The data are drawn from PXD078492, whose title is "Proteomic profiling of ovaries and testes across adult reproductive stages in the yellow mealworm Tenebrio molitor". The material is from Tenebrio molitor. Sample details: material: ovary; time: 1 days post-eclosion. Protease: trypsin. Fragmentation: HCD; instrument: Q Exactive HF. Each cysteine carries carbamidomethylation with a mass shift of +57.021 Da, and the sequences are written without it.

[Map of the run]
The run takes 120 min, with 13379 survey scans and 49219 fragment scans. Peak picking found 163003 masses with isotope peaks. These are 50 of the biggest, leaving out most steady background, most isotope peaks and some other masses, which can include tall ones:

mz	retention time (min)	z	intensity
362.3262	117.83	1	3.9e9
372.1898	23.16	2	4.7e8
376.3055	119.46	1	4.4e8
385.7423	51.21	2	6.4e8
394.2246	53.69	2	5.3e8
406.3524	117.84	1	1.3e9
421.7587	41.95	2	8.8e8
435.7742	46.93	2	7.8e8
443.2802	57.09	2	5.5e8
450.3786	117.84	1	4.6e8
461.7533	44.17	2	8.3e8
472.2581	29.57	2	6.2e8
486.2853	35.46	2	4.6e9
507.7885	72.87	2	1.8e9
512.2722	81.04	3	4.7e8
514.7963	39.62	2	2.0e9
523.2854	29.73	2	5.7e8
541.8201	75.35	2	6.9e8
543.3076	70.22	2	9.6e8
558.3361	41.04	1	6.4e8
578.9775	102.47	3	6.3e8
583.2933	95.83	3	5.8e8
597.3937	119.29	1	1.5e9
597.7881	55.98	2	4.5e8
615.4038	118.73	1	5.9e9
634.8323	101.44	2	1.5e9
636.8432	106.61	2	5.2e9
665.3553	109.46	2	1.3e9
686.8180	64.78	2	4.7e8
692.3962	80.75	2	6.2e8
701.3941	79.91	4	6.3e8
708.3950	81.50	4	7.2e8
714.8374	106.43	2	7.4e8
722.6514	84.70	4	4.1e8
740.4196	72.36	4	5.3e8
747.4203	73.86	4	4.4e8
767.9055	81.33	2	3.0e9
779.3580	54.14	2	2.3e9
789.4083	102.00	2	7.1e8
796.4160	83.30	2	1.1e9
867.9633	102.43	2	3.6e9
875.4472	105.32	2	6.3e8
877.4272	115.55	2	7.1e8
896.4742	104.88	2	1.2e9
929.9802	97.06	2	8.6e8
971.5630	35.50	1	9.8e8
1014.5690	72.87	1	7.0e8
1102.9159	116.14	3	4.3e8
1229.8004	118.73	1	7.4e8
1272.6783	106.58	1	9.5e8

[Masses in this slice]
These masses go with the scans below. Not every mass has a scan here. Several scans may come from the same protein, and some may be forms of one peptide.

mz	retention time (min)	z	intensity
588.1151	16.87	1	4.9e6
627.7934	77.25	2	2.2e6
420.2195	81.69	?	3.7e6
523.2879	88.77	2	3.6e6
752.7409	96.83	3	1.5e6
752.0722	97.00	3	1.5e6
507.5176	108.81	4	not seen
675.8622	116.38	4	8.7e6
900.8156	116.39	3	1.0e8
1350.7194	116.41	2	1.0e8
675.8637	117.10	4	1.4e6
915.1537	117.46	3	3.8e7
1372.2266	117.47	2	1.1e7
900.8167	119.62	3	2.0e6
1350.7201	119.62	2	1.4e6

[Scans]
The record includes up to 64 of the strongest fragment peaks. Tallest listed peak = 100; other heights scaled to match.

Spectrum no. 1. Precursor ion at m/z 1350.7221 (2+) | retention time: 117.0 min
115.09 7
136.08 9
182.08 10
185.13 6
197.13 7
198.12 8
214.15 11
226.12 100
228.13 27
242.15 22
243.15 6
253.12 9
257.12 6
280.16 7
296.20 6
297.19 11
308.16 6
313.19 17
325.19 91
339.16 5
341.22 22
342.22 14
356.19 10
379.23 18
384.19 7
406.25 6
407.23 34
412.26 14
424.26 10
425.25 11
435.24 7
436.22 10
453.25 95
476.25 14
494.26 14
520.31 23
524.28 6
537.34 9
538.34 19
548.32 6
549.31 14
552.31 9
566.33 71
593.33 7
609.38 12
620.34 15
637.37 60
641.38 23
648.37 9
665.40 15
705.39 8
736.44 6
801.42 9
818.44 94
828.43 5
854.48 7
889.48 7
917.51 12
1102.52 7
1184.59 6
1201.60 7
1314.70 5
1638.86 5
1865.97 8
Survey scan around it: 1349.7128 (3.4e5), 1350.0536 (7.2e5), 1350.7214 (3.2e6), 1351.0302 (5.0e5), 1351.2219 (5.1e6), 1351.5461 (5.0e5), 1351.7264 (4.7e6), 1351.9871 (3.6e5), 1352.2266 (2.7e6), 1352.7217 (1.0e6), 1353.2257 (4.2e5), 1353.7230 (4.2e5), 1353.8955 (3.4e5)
Plausible peptides:
- QPVVLQGTTGGYLNNLQVPQVQLAY (very high)
Protein: 56 kDa early-staged encapsulation-inducing protein (enp-2, Q9Y1W6)
Interpreted peaks:
ion	m/z
imm. Y	136.08
y1	182.08
internal-LA	185.13
internal-PV	197.13
a2	198.12
internal-LQ-CO	214.15
b2	226.12
internal-LN	228.13
internal-LQ	242.15
y2	253.12
internal-PVV	296.20
a3	297.19
b3-NH3	308.16
internal-QLA	313.19
b3	325.19
internal-VLQ	341.22
internal-NLQ	356.19
b4-H2O	406.25
b4-NH3	407.23
internal-VQLA	412.26
internal-QVPQ	453.25
y4-H2O	476.25
y4	494.26
b5-NH3	520.31
b5	537.34
internal-PQVQL	566.33
y5	593.33
internal-PQVQLA	637.37
b6-NH3	648.37
b6	665.40
b7-NH3	705.39
y7-NH3	801.42
y7	818.44
y8	917.51
b12-NH3	1184.59
b13	1314.70
b16-NH3	1638.86
b18-NH3	1865.97

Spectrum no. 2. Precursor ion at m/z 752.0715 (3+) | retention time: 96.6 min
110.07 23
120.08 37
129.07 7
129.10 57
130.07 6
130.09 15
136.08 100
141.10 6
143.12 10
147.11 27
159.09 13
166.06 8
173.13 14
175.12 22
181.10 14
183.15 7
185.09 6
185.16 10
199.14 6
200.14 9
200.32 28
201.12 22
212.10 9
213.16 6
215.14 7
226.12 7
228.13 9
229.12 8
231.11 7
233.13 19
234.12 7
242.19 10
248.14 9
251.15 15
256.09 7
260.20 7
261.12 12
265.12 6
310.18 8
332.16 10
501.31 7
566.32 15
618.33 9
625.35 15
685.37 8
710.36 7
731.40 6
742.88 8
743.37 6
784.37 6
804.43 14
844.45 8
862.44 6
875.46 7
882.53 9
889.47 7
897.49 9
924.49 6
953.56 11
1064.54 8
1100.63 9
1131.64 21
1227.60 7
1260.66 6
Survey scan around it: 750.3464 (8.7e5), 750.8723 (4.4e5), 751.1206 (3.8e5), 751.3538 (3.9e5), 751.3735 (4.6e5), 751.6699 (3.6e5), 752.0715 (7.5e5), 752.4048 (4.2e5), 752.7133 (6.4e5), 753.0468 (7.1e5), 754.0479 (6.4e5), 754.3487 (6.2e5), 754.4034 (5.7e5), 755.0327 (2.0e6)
Plausible peptides:
- LSPYATYVVEPPKVEGTIYK (high)
Protein: 1,4-alpha-glucan branching enzyme (GEV33_005541, A0A8J6LLS2)
Interpreted peaks:
ion	m/z
y1-H2O	129.10
y1-NH3	130.09
imm. Y	136.08
y1	147.11
a2	173.13
b2	201.12
y2	310.18
internal-PYA	332.16
y10(2+)	566.32
y18(3+)	685.37
y16(2+)	897.49
y10	1131.64

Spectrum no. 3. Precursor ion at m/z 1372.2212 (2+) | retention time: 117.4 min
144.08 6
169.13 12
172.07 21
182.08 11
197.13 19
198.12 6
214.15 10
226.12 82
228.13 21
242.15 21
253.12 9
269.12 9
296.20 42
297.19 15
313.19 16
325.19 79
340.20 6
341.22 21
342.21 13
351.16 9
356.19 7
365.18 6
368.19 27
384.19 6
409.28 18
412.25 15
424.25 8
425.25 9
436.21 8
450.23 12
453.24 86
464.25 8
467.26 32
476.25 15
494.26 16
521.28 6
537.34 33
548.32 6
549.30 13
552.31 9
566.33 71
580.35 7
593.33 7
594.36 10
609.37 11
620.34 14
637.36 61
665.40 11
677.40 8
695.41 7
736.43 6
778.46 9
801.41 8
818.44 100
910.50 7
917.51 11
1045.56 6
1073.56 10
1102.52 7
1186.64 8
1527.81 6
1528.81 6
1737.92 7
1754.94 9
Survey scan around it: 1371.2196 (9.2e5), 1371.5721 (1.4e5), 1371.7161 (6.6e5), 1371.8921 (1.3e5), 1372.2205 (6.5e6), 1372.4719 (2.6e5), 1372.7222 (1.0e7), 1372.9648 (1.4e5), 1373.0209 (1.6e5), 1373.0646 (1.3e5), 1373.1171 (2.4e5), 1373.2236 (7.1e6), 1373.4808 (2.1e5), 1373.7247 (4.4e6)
Against scan 1, this peptide measures about 43.00 Da heavier. Recurring here: that scan's y1, y2, y4, y5, y7 and y8. Shifted by that mass: that scan's b2 to 269.12, b3 to 368.19, b5 to 580.35.
Plausible peptides:
- [+43.0058]-QPVVLQGTTGGYLNNLQVPQVQLAY (high)
Protein: 56 kDa early-staged encapsulation-inducing protein (enp-2, Q9Y1W6)
Interpreted peaks:
ion	m/z
a1	144.08
b1	172.07
y1	182.08
y2	253.12
b2	269.12
internal-PVV	296.20
internal-QLA	313.19
internal-QVP	325.19
a3	340.20
internal-VLQ	341.22
b3-NH3	351.16
internal-NLQ	356.19
b3	368.19
internal-PVVL	409.28
internal-VQLA	412.25
internal-VPQV	424.25
b4-NH3	450.23
internal-QVPQ	453.24
b4	467.26
y4-H2O	476.25
y4	494.26
internal-PVVLQ	537.34
internal-PQVQL	566.33
b5	580.35
y5	593.33
internal-PVVLQG	594.36
internal-PQVQLA	637.36
y7-NH3	801.41
y7	818.44
y8	917.51
y9	1045.56

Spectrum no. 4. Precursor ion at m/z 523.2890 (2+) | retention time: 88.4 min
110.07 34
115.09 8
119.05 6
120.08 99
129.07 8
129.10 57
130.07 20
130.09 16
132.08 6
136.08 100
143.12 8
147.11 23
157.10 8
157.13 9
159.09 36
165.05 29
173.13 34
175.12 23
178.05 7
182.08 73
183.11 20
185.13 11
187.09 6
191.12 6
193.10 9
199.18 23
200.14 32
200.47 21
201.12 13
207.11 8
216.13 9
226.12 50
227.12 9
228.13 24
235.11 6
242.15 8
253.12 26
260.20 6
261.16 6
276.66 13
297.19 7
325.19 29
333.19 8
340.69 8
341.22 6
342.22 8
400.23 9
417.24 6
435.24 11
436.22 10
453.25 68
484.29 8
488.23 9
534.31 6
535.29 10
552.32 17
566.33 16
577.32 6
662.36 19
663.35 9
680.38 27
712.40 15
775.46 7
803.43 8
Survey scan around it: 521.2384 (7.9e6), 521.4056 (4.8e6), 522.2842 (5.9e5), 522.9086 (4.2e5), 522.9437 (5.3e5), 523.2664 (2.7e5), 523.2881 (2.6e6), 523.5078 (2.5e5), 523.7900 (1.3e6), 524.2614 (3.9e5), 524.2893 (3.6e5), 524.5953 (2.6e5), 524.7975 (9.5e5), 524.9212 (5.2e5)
Plausible peptides:
- QVPQVQLAY (very high)
Protein: 56 kDa early-staged encapsulation-inducing protein (enp-2, Q9Y1W6)
Interpreted peaks:
ion	m/z
imm. Y	136.08
y1	182.08
a2	200.14
b2	228.13
y2-H2O	235.11
y2	253.12
a3	297.19
b3	325.19
internal-VQL	341.22
b4-H2O	435.24
b4-NH3	436.22
b4	453.25
b5-H2O	534.31
b5	552.32
internal-PQVQL	566.33
b6-H2O	662.36
b6-NH3	663.35
b6	680.38

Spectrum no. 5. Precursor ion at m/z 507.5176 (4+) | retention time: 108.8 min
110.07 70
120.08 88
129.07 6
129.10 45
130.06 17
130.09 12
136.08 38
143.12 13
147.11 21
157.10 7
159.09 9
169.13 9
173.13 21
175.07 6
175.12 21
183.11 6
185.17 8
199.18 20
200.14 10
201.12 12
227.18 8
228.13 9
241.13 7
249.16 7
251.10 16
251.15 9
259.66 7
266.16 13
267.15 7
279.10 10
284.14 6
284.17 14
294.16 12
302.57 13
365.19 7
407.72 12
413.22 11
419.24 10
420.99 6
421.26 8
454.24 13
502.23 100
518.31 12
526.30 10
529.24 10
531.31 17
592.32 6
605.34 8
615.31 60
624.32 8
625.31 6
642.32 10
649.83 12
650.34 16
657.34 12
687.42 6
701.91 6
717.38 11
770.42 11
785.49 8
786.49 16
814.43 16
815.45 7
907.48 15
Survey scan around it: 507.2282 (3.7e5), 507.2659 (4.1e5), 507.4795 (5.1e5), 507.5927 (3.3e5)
Plausible peptides:
- TREDIIDYLHLMLEHK at M+1 (very high)
Protein: Translocation protein SEC62 (GEV33_013819, A0A8J6L670)
Interpreted peaks:
ion	m/z
imm. H	110.07
y1-H2O	129.10
y1-NH3	130.09
imm. Y	136.08
y1	147.11
internal-II-CO	199.18
internal-II	227.18
b2-NH3	241.13
internal-DY-CO	251.10
internal-LH	251.15
y2-H2O	266.16
y2-NH3	267.15
internal-DY	279.10
y2	284.17
y3	413.22
y7(2+)	454.24
b4	502.23
y4	526.30
internal-DYLH	529.24
y9(2+)	592.32
b5	615.31
y10(2+)	649.83
y10(2+) isotope	650.34
y5	657.34
y6	770.42
y7	907.48

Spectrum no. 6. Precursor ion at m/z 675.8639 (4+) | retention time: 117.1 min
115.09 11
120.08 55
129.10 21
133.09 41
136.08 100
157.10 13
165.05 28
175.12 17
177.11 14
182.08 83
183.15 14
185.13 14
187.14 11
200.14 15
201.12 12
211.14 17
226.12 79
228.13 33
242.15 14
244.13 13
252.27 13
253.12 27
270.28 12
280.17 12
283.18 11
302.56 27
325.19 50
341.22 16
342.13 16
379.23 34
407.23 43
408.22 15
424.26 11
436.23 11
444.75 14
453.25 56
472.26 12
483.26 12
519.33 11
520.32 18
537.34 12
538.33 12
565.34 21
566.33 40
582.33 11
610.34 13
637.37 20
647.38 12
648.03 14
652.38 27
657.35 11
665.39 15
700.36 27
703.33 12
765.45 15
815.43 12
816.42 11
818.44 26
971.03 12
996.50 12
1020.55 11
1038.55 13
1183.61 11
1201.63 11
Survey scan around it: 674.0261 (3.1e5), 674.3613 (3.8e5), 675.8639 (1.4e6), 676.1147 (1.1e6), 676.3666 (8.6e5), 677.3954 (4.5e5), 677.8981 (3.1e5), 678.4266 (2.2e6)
The same neutral mass as scan 1, in a different charge state and at about the same time. The peaks in common include that scan's b2, b3, b5, b6, y1, y2 and y7.
Plausible peptides:
- QPVVLQGTTGGYLNNLQVPQVQLAY (high)
Protein: 56 kDa early-staged encapsulation-inducing protein (enp-2, Q9Y1W6)
Interpreted peaks:
ion	m/z
imm. Y	136.08
y1	182.08
b2	226.12
y2	253.12
b3	325.19
internal-VLQ	341.22
b4-NH3	407.23
b4	424.26
internal-QVPQ	453.25
b5-H2O	519.33
b5-NH3	520.32
b5	537.34
internal-PQVQL	566.33
internal-PQVQLA	637.37
b6-H2O	647.38
b6	665.39
y7	818.44
b11-H2O	1020.55
b11	1038.55
b12-H2O	1183.61
b12	1201.63

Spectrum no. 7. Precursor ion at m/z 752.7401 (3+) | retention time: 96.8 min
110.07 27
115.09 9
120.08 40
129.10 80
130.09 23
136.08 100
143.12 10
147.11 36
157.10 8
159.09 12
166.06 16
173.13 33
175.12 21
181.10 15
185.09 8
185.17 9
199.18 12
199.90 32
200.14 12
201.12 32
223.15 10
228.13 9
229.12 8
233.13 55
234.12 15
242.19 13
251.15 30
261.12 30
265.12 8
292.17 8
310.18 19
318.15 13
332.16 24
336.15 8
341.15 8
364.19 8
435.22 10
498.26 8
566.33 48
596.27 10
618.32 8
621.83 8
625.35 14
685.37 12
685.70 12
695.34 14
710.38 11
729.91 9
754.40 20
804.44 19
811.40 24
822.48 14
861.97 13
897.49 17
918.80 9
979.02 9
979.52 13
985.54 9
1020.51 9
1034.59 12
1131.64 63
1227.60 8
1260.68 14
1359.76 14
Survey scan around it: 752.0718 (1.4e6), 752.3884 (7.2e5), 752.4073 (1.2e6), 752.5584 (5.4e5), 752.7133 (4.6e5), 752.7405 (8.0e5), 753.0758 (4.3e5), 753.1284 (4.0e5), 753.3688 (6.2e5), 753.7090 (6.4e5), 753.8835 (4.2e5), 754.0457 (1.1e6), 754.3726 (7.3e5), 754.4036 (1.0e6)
Plausible peptides:
- LSPYATYVVEPPKVEGTIYK at M+2 (very high)
Protein: 1,4-alpha-glucan branching enzyme (GEV33_005541, A0A8J6LLS2)
Interpreted peaks:
ion	m/z
y1-H2O	129.10
y1-NH3	130.09
imm. Y	136.08
y1	147.11
a2	173.13
b2	201.12
y2-H2O	292.17
y2	310.18
internal-YAT-H2O	318.15
internal-PYA	332.16
internal-YAT	336.15
internal-TYV	364.19
internal-ATYV	435.22
y10(2+)	566.33
internal-PYATY	596.27
y11-H2O(2+)	621.83
internal-PYATYV	695.34
y6	710.38
y13(2+)	729.91
y15(2+)	861.97
y16(2+)	897.49
y17(2+)	979.02
y17(2+) isotope	979.52
y9	1034.59
y10	1131.64
y11	1260.68
y12	1359.76

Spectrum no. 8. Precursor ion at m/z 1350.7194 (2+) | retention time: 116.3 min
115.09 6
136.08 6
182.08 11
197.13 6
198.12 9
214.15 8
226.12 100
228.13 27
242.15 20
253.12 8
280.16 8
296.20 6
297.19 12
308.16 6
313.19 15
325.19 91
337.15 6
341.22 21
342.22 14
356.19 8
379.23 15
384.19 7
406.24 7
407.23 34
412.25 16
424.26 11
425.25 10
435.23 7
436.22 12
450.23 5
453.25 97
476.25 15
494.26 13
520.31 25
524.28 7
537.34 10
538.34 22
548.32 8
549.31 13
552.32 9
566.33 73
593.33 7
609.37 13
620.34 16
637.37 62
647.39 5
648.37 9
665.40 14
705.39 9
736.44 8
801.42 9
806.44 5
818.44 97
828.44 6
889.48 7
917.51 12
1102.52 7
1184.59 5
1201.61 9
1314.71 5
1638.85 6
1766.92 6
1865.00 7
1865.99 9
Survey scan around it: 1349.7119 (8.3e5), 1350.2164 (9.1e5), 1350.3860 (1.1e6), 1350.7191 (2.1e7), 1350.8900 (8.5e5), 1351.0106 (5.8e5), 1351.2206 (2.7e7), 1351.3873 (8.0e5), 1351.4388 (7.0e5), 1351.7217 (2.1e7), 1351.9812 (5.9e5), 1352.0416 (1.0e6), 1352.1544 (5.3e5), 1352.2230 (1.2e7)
Same neutral mass as scan 6, at another charge. Recurring here: scan 6's b3, b4, b5, b6, b12, y1, y2 and y7.
Plausible peptides:
- QPVVLQGTTGGYLNNLQVPQVQLAY (very high)
Protein: 56 kDa early-staged encapsulation-inducing protein (enp-2, Q9Y1W6)
Interpreted peaks:
ion	m/z
imm. Y	136.08
y1	182.08
internal-PV	197.13
a2	198.12
internal-LQ-CO	214.15
b2	226.12
internal-LN	228.13
internal-LQ	242.15
y2	253.12
internal-PVV	296.20
a3	297.19
b3-NH3	308.16
internal-QLA	313.19
b3	325.19
internal-VLQ	341.22
internal-NLQ	356.19
b4-H2O	406.24
b4-NH3	407.23
internal-VQLA	412.25
b4	424.26
internal-QVPQ	453.25
y4-H2O	476.25
y4	494.26
b5-NH3	520.31
b5	537.34
internal-PQVQL	566.33
y5	593.33
internal-PQVQLA	637.37
b6-H2O	647.39
b6-NH3	648.37
b6	665.40
b7-NH3	705.39
y7-NH3	801.42
b8-NH3	806.44
y7	818.44
y8	917.51
b12-NH3	1184.59
b12	1201.61
b13	1314.71
b16-NH3	1638.85
b17-NH3	1766.92
b18-H2O	1865.00

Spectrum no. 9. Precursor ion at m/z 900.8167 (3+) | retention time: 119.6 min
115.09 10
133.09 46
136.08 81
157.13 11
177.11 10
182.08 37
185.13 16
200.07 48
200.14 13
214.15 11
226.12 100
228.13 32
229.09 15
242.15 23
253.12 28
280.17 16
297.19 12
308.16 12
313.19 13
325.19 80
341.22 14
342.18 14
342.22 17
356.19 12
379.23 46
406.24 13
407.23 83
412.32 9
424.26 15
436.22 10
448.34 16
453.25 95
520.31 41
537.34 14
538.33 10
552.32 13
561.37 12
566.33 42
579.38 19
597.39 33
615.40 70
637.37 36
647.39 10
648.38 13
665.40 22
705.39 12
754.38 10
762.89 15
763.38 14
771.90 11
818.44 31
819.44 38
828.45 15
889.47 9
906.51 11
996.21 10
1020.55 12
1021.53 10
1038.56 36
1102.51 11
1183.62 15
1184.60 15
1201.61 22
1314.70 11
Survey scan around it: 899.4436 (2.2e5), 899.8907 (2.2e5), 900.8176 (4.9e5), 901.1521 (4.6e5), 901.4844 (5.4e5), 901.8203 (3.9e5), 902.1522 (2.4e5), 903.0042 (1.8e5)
The same neutral mass as scan 1, in a different charge state, but 3 min later. The peaks in common include that scan's b2, b3, b5, b6, b13, y1, y2 and y7.
Plausible peptides:
- QPVVLQGTTGGYLNNLQVPQVQLAY (high)
Protein: 56 kDa early-staged encapsulation-inducing protein (enp-2, Q9Y1W6)
Interpreted peaks:
ion	m/z
imm. Y	136.08
internal-LA-CO	157.13
y1	182.08
internal-LA	185.13
internal-LN-CO	200.14
internal-LQ-CO	214.15
b2	226.12
internal-LN	228.13
internal-NN	229.09
internal-LQ	242.15
y2	253.12
a3	297.19
b3-NH3	308.16
internal-QLA	313.19
b3	325.19
internal-VLQ	341.22
internal-LNN	342.18
internal-NLQ	356.19
b4-H2O	406.24
b4-NH3	407.23
b4	424.26
internal-QVPQ	453.25
b5-NH3	520.31
b5	537.34
internal-PQVQL	566.33
b6-H2O	647.39
b6-NH3	648.38
b6	665.40
y7	818.44
b9-H2O	906.51
b11-H2O	1020.55
b11-NH3	1021.53
b11	1038.56
b12-H2O	1183.62
b12-NH3	1184.60
b12	1201.61
b13	1314.70

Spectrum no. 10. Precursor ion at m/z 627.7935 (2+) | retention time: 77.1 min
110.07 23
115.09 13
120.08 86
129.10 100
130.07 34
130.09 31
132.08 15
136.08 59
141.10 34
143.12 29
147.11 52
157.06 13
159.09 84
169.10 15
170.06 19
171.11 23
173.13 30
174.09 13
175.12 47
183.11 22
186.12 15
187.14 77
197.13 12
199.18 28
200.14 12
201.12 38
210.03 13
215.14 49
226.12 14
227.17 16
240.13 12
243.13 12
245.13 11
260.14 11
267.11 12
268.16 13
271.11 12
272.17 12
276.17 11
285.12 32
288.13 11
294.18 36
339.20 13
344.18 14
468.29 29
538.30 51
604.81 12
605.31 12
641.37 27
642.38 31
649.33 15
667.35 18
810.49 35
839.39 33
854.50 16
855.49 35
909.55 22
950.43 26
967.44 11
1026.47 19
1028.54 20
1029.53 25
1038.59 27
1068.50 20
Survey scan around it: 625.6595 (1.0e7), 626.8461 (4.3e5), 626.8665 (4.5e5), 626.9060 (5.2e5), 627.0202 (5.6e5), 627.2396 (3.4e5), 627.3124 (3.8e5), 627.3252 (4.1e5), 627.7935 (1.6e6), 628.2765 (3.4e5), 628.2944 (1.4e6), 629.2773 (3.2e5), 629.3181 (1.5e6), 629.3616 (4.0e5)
Plausible peptides:
- WTQGDEPFFK (very high)
Protein: Translocation protein SEC62 (GEV33_013819, A0A8J6L670)
Interpreted peaks:
ion	m/z
imm. F	120.08
y1-H2O	129.10
y1-NH3	130.09
y1	147.11
imm. W	159.09
a2	260.14
y2-H2O	276.17
b2	288.13
y2	294.18
y4	538.30
y5-H2O	649.33
y5	667.35
y7	839.39
y8-NH3	950.43
y8	967.44
y9	1068.50

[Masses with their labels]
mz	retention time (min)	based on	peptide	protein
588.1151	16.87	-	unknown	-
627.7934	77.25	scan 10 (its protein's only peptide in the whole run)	WTQGDEPFFK	Translocation protein SEC62 (A0A8J6L670) (rests on one peptide)
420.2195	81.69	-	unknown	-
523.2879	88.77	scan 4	QVPQVQLAY	enp-2
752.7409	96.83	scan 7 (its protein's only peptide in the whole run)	LSPYATYVVEPPKVEGTIYK at M+2	1,4-alpha-glucan branching enzyme (A0A8J6LLS2) (rests on one peptide)
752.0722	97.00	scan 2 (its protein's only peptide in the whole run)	LSPYATYVVEPPKVEGTIYK	1,4-alpha-glucan branching enzyme (A0A8J6LLS2) (rests on one peptide)
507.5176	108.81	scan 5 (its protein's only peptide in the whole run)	TREDIIDYLHLMLEHK at M+1	Translocation protein SEC62 (A0A8J6L670) (rests on one peptide)
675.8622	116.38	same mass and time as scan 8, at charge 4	QPVVLQGTTGGYLNNLQVPQVQLAY	enp-2
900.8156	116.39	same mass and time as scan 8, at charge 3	QPVVLQGTTGGYLNNLQVPQVQLAY	enp-2
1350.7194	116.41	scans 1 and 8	QPVVLQGTTGGYLNNLQVPQVQLAY	enp-2
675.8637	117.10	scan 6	QPVVLQGTTGGYLNNLQVPQVQLAY	enp-2
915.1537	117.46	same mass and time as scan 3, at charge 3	[+43.0058]-QPVVLQGTTGGYLNNLQVPQVQLAY	enp-2
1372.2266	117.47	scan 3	[+43.0058]-QPVVLQGTTGGYLNNLQVPQVQLAY	enp-2
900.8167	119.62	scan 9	QPVVLQGTTGGYLNNLQVPQVQLAY	enp-2
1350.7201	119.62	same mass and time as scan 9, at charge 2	QPVVLQGTTGGYLNNLQVPQVQLAY	enp-2

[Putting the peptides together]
- Scans 1, 3, 4, 6, 8 and 9: 2 peptides of 56 kDa early-staged encapsulation-inducing protein (enp-2, Q9Y1W6). These scans cover residues 555-579 of its 579 residues.
- Scans 5 and 10: 2 peptides of Translocation protein SEC62 (GEV33_013819, A0A8J6L670). These scans cover residues 69-94 of its 370 residues.